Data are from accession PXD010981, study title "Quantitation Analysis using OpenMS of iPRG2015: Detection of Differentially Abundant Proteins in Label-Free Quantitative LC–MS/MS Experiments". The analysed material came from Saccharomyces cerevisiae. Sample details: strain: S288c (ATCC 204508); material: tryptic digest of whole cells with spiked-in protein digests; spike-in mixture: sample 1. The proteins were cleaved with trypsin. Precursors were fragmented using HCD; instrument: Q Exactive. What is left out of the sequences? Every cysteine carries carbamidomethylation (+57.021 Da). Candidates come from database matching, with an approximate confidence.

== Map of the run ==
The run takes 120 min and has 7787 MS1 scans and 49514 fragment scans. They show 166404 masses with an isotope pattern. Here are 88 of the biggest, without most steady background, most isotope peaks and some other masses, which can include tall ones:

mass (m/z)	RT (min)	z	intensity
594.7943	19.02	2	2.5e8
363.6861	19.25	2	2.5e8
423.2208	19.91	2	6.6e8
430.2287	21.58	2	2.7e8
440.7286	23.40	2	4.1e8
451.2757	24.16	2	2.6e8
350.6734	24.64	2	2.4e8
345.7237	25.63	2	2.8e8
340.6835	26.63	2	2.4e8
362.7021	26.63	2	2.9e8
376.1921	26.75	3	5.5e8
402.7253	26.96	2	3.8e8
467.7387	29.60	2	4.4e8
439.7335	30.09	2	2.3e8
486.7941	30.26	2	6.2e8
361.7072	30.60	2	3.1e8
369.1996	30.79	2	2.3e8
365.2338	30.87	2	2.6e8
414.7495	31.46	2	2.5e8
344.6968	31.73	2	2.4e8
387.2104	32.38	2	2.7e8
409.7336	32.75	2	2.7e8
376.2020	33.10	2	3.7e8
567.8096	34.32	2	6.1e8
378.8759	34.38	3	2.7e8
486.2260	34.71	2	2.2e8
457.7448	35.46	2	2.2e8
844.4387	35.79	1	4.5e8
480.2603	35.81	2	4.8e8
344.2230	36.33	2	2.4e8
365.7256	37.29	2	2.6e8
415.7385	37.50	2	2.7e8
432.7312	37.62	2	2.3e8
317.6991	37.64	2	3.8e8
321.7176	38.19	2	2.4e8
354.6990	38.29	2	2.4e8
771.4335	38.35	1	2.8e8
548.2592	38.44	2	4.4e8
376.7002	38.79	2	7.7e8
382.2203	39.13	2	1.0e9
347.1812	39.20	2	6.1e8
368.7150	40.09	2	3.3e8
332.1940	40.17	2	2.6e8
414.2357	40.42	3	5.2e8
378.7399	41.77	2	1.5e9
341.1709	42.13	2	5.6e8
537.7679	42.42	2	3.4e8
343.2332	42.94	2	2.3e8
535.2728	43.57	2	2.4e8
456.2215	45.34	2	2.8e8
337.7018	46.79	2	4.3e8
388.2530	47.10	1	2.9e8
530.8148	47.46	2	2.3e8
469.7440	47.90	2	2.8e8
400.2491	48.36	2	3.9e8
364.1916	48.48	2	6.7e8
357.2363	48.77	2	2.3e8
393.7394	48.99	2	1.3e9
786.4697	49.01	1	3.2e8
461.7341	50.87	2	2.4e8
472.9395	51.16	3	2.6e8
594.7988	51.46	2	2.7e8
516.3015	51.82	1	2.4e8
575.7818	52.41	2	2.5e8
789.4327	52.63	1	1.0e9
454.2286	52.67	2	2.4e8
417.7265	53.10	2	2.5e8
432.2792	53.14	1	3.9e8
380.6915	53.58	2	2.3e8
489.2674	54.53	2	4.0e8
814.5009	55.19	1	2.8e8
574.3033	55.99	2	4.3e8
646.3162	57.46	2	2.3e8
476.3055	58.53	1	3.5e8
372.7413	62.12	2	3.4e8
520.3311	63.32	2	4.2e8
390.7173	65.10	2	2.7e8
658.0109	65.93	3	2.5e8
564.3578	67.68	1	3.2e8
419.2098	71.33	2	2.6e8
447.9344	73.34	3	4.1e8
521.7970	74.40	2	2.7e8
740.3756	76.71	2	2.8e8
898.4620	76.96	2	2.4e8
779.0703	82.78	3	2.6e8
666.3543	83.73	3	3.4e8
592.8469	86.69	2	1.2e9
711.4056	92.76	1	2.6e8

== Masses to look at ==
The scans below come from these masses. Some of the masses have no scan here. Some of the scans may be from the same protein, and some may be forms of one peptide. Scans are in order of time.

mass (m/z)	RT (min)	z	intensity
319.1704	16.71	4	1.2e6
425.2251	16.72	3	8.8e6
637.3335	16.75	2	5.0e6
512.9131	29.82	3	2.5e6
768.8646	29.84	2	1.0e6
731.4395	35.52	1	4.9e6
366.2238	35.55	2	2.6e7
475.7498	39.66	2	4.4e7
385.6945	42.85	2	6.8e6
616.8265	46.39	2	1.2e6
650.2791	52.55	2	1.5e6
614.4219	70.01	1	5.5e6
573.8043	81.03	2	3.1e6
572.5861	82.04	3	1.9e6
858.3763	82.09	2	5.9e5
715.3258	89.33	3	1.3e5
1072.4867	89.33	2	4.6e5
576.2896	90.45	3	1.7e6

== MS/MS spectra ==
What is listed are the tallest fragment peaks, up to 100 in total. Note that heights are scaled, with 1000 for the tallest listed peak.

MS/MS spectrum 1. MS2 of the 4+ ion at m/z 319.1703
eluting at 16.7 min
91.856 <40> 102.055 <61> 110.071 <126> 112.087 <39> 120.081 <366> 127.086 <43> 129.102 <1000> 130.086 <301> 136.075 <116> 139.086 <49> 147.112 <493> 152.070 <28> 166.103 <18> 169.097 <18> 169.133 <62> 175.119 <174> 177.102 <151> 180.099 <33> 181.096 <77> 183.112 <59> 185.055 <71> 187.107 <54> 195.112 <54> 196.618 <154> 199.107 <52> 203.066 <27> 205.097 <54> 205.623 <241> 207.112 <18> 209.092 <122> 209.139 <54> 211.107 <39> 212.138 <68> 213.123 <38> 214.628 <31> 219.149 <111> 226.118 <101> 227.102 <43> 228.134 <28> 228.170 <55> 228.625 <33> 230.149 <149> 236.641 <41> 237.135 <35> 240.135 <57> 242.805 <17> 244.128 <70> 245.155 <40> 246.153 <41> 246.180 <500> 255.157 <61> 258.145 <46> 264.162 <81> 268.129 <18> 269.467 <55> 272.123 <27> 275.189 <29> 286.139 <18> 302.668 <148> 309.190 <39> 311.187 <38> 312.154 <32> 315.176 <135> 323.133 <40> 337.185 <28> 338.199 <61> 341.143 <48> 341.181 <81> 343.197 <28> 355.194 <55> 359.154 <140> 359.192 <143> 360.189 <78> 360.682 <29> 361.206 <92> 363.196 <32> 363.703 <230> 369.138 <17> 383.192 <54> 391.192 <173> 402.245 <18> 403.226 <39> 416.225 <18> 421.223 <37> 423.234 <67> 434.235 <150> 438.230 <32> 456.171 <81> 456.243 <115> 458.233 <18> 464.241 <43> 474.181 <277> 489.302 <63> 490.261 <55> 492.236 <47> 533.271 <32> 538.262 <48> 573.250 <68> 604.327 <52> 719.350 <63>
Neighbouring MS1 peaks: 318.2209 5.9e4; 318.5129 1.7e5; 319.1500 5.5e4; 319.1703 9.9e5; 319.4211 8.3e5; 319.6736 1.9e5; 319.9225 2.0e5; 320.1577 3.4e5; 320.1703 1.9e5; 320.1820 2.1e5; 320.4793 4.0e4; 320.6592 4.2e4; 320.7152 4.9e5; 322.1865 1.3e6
Ion assignments: 147.112 [y1]; 246.180 [y2]; 361.206 [y3]; 489.302 [y4]; 245.155 [y4++]; 604.327 [y5]; 302.668 [y5++]; 719.350 [y6]; 230.149 [b2]; 359.192 [b3]; 180.099 [b3++]; 456.243 [b4]; 228.625 [b4++]; 129.102 [y1-H2O]; 130.086 [y1-NH3]; 228.170 [y2-H2O]; 343.197 [y3-H2O]; 236.641 [y4-NH3++]; 212.138 [b2-H2O]; 213.123 [b2-NH3]; 341.181 [b3-H2O]; 438.230 [b4-H2O]; 312.154 [internal PVD]; 337.185 [internal KEP-H2O]; 355.194 [internal KEP]; 359.154 [internal DDK]; 474.181 [internal DDKD]; 102.055 [immonium E]
Best hit: TKEPVDDKDVK, near certain

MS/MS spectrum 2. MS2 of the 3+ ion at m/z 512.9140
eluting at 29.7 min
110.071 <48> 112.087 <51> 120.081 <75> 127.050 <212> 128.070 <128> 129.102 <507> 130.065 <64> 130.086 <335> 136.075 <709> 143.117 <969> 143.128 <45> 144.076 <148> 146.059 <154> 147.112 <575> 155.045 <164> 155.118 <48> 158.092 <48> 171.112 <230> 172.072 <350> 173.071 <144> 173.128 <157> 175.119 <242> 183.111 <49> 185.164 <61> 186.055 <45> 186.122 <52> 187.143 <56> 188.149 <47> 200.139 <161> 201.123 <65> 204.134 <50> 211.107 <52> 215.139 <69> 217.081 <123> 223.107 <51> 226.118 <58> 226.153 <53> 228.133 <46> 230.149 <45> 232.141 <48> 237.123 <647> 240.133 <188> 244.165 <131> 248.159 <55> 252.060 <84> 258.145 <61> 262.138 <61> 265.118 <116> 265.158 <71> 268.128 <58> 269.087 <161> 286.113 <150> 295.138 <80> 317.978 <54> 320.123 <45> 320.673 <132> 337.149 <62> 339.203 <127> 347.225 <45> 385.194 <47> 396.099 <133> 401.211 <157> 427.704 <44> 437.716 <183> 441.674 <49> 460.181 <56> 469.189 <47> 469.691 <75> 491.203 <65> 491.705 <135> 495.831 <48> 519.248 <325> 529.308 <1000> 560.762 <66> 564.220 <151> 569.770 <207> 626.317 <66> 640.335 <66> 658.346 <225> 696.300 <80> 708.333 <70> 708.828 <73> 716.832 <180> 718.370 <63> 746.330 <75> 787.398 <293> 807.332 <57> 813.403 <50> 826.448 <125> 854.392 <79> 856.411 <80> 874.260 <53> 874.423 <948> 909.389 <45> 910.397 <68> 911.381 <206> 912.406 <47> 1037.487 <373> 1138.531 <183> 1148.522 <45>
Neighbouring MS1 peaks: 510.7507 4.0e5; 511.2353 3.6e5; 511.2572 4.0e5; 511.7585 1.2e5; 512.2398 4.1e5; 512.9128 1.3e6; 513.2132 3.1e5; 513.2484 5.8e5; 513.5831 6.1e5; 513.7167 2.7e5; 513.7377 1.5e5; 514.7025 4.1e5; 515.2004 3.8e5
Ion assignments: 147.112 [y1]; 529.308 [y4]; 265.158 [y4++]; 658.346 [y5]; 787.398 [y6]; 874.423 [y7]; 437.716 [y7++]; 1037.487 [y8]; 519.248 [y8++]; 1138.531 [y9]; 569.770 [y9++]; 626.317 [y10++]; 172.072 [b2]; 286.113 [b3]; 129.102 [y1-H2O]; 130.086 [y1-NH3]; 258.145 [y2-H2O]; 640.335 [y5-H2O]; 320.673 [y5-H2O++]; 385.194 [y6-H2O++]; 856.411 [y7-H2O]; 560.762 [y9-H2O++]; 155.045 [b2-NH3]; 269.087 [b3-NH3]; 144.076 [a2]; 187.143 [internal IT-CO]; 200.139 [internal NI-CO]; 215.139 [internal IT]; 217.081 [internal SE]; 228.133 [internal NI]; 237.123 [internal TY-CO]; 265.118 [internal TY]; 112.087 [immonium R-NH3]; 136.075 [immonium Y]
Best hit: NGNITYSEEPREK, near certain

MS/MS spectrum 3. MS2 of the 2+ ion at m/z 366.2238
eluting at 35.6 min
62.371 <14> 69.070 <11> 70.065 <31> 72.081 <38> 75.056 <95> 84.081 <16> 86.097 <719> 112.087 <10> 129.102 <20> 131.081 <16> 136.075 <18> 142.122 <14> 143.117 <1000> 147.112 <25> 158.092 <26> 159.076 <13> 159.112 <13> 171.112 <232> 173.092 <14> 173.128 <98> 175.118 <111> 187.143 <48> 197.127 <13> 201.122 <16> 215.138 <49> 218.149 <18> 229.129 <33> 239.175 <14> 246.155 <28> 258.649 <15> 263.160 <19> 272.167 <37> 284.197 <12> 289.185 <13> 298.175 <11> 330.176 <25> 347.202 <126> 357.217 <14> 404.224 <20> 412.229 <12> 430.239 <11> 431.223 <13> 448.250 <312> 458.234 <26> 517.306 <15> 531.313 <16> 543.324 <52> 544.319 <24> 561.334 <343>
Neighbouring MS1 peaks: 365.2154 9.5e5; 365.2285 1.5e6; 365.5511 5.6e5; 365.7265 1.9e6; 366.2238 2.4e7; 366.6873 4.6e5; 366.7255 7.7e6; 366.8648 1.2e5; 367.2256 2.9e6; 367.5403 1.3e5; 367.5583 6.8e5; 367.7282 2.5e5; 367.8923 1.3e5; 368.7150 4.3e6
Ion assignments: 175.118 [y1]; 246.155 [y2]; 347.202 [y3]; 448.250 [y4]; 561.334 [y5]; 171.112 [b2]; 284.197 [b3]; 158.092 [y1-NH3]; 229.129 [y2-NH3]; 330.176 [y3-NH3]; 430.239 [y4-H2O]; 431.223 [y4-NH3]; 543.324 [y5-H2O]; 272.167 [y5-H2O++]; 143.117 [a2]; 357.217 [precursor-H2O++]; 173.092 [internal TA]; 187.143 [internal LT-CO]; 197.127 [internal LT-H2O]; 215.138 [internal LT]; 86.097 [immonium L/I]; 112.087 [immonium R-NH3]
Best hit: GILTTAR, near certain

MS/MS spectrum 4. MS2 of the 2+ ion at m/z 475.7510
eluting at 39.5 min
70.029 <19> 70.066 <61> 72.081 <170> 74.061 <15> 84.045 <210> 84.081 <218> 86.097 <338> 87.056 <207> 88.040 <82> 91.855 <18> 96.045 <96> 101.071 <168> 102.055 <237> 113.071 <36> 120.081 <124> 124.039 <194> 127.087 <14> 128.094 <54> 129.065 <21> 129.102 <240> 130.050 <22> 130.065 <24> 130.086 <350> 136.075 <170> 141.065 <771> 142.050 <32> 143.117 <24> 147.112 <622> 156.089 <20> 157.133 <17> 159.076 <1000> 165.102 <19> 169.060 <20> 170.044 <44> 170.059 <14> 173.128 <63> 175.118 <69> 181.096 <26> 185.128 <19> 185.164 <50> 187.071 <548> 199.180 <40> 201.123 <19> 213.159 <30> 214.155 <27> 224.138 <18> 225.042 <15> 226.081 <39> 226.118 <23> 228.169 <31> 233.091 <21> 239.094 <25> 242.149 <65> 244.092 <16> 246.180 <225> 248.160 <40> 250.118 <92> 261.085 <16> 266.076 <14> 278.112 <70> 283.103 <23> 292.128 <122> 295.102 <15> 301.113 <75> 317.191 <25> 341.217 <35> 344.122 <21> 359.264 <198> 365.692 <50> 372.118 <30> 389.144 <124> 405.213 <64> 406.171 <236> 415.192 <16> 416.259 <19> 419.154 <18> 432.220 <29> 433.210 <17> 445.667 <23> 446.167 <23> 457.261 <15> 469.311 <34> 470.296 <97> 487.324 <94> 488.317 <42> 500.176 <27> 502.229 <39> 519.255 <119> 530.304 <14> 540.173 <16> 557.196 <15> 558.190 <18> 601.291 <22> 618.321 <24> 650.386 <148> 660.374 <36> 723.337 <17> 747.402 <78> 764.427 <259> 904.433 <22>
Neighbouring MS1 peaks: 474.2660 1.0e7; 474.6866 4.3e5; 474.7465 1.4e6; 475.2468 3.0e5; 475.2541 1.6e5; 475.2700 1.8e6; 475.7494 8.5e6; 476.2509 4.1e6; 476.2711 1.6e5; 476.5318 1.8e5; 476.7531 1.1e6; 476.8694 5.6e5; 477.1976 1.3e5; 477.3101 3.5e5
Ion assignments: 147.112 [y1]; 246.180 [y2]; 359.264 [y3]; 487.324 [y4]; 650.386 [y5]; 764.427 [y6]; 187.071 [b2]; 301.113 [b3]; 129.102 [y1-H2O]; 130.086 [y1-NH3]; 228.169 [y2-H2O]; 469.311 [y4-H2O]; 470.296 [y4-NH3]; 747.402 [y6-NH3]; 169.060 [b2-H2O]; 283.103 [b3-H2O]; 446.167 [b4-H2O]; 159.076 [a2]; 185.164 [internal LV-CO]; 213.159 [internal LV]; 214.155 [internal QL-CO]; 226.081 [internal EN-H2O]; 242.149 [internal QL]; 244.092 [internal EN]; 250.118 [internal NY-CO]; 278.112 [internal NY]; 292.128 [internal YQ]; 341.217 [internal QLV]; 405.213 [internal YQL]; 406.171 [internal NYQ]; 519.255 [internal NYQL]; 72.081 [immonium V]; 84.045 [immonium E-H2O]; 84.081 [immonium K-NH3]; 86.097 [immonium L/I]; 87.056 [immonium N]; 101.071 [immonium Q]; 102.055 [immonium E]; 136.075 [immonium Y]
Best hit: GENYQLVK, near certain

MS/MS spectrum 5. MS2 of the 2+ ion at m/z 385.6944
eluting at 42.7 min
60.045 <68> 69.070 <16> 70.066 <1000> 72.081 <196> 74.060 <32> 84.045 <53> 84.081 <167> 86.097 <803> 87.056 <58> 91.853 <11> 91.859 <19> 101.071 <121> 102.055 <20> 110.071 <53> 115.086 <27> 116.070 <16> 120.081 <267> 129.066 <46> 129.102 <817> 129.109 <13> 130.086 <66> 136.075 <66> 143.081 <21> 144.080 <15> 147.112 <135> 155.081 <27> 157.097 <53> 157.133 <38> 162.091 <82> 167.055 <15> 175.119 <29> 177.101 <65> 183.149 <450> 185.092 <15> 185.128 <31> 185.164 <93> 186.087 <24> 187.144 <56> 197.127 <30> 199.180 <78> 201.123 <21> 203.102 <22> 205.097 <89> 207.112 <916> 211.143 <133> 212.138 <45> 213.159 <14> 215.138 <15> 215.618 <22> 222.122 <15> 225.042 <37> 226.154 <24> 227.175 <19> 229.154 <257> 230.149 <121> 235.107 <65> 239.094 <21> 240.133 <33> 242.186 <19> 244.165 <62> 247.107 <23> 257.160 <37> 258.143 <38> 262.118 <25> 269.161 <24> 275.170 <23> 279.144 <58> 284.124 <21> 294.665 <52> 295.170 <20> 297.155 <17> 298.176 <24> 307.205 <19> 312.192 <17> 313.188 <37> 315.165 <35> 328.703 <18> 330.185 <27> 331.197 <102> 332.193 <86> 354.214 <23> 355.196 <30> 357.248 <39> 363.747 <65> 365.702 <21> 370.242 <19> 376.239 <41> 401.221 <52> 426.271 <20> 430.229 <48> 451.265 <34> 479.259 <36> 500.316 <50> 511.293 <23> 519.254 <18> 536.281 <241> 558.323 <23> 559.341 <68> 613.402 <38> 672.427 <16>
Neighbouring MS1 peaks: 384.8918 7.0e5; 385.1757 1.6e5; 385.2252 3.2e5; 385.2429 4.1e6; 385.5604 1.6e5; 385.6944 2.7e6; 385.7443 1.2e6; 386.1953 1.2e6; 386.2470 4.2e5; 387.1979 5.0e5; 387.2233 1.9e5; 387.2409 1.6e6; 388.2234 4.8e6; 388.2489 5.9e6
Ion assignments: 147.112 [y1]; 275.170 [y2]; 332.193 [y3]; 479.259 [y4]; 240.133 [y4++]; 536.281 [y5]; 235.107 [b2]; 129.102 [y1-H2O]; 130.086 [y1-NH3]; 257.160 [y2-H2O]; 258.143 [y2-NH3]; 315.165 [y3-NH3]; 519.254 [y5-NH3]; 60.045 [a1]; 207.112 [a2]; 262.118 [internal GFG]; 84.045 [immonium Q-NH3]; 84.081 [immonium K-NH3]; 101.071 [immonium Q]; 120.081 [immonium F]
Best hit: SFGFGQK, likely

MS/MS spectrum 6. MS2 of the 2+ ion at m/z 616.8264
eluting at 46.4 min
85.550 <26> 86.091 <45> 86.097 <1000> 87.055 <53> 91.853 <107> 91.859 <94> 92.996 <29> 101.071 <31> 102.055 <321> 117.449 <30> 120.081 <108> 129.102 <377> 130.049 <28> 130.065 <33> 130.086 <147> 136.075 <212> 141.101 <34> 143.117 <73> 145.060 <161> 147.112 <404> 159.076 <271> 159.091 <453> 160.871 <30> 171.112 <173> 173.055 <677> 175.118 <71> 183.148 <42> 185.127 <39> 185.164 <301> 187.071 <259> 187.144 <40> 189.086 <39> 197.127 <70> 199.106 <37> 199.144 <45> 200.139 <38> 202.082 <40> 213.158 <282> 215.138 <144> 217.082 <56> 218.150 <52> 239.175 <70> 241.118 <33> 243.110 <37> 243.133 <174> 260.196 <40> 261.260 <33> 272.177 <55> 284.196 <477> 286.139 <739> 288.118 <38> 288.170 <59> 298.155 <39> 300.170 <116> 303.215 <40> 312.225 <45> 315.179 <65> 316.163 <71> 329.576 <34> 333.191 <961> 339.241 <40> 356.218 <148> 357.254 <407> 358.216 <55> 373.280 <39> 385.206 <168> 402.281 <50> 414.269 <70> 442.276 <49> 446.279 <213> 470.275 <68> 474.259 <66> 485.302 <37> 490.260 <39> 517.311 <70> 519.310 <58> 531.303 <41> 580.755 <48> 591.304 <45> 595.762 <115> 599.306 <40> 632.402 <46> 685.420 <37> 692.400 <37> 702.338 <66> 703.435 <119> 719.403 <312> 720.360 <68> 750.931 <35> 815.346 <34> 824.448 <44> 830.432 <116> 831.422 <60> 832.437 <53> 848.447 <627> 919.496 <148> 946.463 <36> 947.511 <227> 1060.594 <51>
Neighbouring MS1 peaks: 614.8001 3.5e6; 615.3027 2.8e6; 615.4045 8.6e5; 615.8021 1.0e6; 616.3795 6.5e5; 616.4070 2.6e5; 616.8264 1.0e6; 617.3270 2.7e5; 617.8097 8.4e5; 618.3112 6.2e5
Ion assignments: 147.112 [y1]; 303.215 [y2]; 402.281 [y3]; 719.403 [y6]; 848.447 [y7]; 947.511 [y8]; 474.259 [y8++]; 1060.594 [y9]; 173.055 [b1]; 286.139 [b2]; 385.206 [b3]; 702.338 [b6]; 129.102 [y1-H2O]; 130.086 [y1-NH3]; 830.432 [y7-H2O]; 831.422 [y7-NH3]; 145.060 [a1]; 86.097 [immonium L/I]; 102.055 [immonium E]
Best hit: [+43.0058]-ELVETSEVRK, very likely

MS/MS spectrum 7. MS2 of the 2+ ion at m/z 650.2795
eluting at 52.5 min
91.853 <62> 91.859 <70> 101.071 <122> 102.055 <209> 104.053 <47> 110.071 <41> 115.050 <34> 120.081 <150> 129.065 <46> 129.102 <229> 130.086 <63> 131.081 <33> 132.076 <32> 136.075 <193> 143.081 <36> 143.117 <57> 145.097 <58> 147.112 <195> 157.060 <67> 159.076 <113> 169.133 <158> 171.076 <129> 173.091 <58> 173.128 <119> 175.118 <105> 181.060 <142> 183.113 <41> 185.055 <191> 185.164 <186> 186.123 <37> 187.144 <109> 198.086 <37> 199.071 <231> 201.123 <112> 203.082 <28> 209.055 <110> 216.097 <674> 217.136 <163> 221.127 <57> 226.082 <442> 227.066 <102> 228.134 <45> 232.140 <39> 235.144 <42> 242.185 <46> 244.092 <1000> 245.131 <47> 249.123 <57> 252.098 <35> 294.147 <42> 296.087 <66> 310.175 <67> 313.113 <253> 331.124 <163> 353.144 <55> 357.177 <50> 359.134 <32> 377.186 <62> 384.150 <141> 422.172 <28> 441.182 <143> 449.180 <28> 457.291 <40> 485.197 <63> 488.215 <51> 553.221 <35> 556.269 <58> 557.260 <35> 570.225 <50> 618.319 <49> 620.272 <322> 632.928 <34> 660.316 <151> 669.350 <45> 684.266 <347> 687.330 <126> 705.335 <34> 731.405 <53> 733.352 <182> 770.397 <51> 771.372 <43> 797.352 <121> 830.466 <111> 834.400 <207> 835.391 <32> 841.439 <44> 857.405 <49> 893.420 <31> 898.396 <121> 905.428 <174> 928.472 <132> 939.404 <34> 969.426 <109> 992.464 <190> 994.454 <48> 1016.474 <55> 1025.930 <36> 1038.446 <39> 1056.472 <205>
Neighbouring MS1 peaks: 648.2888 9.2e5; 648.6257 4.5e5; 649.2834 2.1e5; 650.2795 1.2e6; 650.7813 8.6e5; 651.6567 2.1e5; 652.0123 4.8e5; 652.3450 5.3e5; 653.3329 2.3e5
Ion assignments: 147.112 [y1]; 294.147 [y2]; 441.182 [y3]; 570.225 [y4]; 684.266 [y5]; 797.352 [y6]; 898.396 [y7]; 969.426 [y8]; 1056.472 [y9]; 244.092 [b2]; 331.124 [b3]; 129.102 [y1-H2O]; 130.086 [y1-NH3]; 377.186 [y3-CH4SO]; 620.272 [y5-CH4SO]; 733.352 [y6-CH4SO]; 834.400 [y7-CH4SO]; 992.464 [y9-CH4SO]; 1038.446 [y9-H2O]; 226.082 [b2-H2O]; 227.066 [b2-NH3]; 313.113 [b3-H2O]; 384.150 [b4-H2O]; 485.197 [b5-H2O]; 216.097 [a2]; 357.177 [internal INE]; 102.055 [immonium E]; 104.053 [immonium M]
Best hit: NESATINEM[+15.9949]M[+15.9949]K, near certain

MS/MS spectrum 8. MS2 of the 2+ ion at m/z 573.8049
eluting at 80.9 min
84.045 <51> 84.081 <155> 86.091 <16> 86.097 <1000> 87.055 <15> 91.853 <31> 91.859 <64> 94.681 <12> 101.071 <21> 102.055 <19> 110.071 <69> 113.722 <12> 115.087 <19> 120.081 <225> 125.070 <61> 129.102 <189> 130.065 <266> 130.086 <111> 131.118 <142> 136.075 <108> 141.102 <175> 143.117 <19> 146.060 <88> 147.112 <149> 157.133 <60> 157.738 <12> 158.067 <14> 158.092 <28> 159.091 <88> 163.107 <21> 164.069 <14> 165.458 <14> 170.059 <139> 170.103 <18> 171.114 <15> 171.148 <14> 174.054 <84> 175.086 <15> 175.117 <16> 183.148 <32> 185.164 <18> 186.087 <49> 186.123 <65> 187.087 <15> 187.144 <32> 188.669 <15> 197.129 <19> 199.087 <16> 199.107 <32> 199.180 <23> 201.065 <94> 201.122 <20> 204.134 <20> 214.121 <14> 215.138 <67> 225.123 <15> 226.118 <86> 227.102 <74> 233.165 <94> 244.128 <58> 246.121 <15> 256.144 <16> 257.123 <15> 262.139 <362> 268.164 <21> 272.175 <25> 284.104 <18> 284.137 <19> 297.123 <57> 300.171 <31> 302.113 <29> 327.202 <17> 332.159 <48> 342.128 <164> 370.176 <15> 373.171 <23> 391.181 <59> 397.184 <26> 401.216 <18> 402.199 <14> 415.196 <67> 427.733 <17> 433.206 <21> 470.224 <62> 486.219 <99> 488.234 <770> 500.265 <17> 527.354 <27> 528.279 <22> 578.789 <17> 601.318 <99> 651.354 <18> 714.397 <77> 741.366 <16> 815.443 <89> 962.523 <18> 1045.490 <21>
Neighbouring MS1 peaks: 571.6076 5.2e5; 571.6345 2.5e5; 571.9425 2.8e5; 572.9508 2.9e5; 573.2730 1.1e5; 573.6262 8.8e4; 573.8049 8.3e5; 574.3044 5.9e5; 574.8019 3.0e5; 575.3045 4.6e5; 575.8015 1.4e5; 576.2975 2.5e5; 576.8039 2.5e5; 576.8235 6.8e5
Ion assignments: none
Best hit: unassigned

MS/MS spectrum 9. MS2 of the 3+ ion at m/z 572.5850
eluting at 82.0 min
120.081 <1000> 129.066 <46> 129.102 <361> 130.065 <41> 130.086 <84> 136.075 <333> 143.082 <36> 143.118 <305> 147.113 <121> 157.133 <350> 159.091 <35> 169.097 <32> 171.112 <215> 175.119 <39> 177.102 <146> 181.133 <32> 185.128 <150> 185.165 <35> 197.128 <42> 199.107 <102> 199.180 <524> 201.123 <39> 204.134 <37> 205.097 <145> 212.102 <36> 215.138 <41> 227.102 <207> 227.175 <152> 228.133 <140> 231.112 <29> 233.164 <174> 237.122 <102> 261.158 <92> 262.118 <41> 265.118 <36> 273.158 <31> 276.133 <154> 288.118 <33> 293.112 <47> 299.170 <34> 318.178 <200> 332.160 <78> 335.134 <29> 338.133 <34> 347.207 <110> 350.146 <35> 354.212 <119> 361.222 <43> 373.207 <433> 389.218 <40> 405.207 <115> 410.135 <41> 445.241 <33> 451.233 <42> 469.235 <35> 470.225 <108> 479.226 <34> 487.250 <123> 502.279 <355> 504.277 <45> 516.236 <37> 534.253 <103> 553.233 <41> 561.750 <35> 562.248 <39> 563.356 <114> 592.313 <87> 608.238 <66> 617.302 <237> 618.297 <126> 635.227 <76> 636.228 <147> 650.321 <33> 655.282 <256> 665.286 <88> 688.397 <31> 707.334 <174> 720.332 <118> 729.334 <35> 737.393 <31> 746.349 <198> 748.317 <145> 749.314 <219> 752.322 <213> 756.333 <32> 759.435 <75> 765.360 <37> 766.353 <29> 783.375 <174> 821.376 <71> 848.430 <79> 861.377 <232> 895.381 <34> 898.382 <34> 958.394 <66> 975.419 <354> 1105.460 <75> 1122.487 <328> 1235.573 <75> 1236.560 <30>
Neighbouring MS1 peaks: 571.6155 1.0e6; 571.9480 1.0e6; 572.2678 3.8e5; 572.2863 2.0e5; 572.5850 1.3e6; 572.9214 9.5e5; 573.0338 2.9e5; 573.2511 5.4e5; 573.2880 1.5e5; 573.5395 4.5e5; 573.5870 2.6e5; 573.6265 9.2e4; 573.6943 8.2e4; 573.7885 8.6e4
Ion assignments: 147.113 [y1]; 373.207 [y3]; 487.250 [y4]; 650.321 [y5]; 707.334 [y6]; 821.376 [y7]; 227.175 [b2]; 635.227 [b5]; 895.381 [b7]; 129.102 [y1-H2O]; 130.086 [y1-NH3]; 469.235 [y4-H2O]; 470.225 [y4-NH3]; 199.180 [a2]; 335.134 [internal NGY]; 120.081 [immonium F]; 136.075 [immonium Y]
Best hit: LIEPELFNGYNPEK with an iron(III) ion in place of three protons (+52.911 Da); the site is not settled, very likely

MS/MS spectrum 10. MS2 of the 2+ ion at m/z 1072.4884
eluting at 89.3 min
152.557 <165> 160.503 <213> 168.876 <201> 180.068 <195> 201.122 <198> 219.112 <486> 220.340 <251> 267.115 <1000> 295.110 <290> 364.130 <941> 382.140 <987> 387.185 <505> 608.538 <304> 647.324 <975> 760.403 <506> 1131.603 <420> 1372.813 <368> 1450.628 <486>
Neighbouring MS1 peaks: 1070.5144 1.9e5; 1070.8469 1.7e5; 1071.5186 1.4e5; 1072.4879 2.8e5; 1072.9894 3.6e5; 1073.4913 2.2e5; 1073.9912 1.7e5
Ion assignments: 647.324 [y5]; 760.403 [y6]; 1450.628 [y11]; 295.110 [b2]; 382.140 [b3]; 387.185 [y3-H2O]; 364.130 [b3-H2O]; 267.115 [a2]; 201.122 [internal SI]
Best hit: YMSIAQCCEQLLEIEEK, very likely

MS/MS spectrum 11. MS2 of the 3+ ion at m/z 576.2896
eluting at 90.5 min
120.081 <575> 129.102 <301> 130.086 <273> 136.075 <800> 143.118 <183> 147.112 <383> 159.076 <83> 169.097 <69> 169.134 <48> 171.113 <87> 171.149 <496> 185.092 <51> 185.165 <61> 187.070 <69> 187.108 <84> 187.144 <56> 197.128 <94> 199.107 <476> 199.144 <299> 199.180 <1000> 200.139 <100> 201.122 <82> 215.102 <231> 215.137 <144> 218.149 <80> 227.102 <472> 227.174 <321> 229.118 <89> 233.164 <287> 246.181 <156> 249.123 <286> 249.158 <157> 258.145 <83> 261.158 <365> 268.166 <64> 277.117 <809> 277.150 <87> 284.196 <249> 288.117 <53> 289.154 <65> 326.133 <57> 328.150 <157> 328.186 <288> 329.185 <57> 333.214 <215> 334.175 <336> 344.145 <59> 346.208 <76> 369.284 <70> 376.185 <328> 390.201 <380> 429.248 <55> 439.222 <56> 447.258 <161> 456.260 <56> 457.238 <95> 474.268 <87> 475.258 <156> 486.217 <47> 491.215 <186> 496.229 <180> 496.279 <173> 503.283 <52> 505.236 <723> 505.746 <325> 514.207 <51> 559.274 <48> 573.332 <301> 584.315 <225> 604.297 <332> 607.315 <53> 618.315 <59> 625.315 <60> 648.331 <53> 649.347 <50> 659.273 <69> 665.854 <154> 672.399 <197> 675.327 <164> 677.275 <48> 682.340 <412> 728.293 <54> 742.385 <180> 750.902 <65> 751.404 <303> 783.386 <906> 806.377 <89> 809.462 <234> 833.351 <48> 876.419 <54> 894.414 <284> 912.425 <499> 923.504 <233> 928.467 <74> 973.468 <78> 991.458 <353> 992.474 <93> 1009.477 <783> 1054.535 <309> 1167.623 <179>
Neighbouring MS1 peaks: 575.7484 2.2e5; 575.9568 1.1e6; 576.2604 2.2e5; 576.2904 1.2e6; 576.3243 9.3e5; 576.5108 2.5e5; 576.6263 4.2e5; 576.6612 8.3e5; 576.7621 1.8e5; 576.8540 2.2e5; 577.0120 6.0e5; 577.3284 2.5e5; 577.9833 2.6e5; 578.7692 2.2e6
Ion assignments: 147.112 [y1]; 246.181 [y2]; 333.214 [y3]; 496.279 [y4]; 625.315 [y5]; 682.340 [y6]; 783.386 [y7]; 912.425 [y8]; 1009.477 [y9]; 505.236 [y9++]; 215.102 [b2]; 328.186 [b3]; 475.258 [b4]; 604.297 [b5]; 129.102 [y1-H2O]; 130.086 [y1-NH3]; 607.315 [y5-H2O]; 894.414 [y8-H2O]; 991.458 [y9-H2O]; 457.238 [b4-H2O]; 187.108 [a2]; 447.258 [a4]; 288.117 [internal ETG]; 328.150 [internal PET]; 376.185 [internal DIF]; 390.201 [internal IFE]; 503.283 [internal IFEI]; 677.275 [internal PETGEY]; 120.081 [immonium F]; 136.075 [immonium Y]
Best hit: VDIFEIPETGEYSVK selected as M+1, near certain

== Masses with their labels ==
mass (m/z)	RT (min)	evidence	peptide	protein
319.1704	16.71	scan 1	TKEPVDDKDVK	FAS2
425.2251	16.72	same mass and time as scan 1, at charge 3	TKEPVDDKDVK	FAS2
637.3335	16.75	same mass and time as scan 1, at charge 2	TKEPVDDKDVK	FAS2
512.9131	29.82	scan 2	NGNITYSEEPREK	FAS2
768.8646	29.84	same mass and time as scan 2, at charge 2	NGNITYSEEPREK	FAS2
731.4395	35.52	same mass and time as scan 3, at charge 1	GILTTAR	FAS2
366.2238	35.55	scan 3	GILTTAR	FAS2
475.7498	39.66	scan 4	GENYQLVK	FAS2
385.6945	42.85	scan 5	SFGFGQK (uncertain)	FAS2, if the peptide is right
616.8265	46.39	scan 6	[+43.0058]-ELVETSEVRK	FAS2
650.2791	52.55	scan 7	NESATINEM[+15.9949]M[+15.9949]K	FAS2
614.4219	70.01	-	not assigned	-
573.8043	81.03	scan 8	not assigned	-
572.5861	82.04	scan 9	LIEPELFNGYNPEK + an iron(III) ion in place of three protons (+52.911 Da) (site open)	FAS2
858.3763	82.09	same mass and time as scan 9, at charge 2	LIEPELFNGYNPEK + an iron(III) ion in place of three protons (+52.911 Da) (site open)	FAS2
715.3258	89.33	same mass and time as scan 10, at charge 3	YMSIAQCCEQLLEIEEK	DPH5
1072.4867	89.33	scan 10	YMSIAQCCEQLLEIEEK	DPH5
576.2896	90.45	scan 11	VDIFEIPETGEYSVK selected as M+1	FAS2

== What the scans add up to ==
- Scans 1, 2, 3, 4, 6, 7, 9 and 11: 8 peptides of Fatty acid synthase subunit alpha (FAS2, P19097). These scans cover residues 463-470, 506-518, 946-955, 1080-1090, 1105-1118, 1152-1166, 1424-1430 and 1552-1562 of its 1887 residues. Scan 5 may belong here too.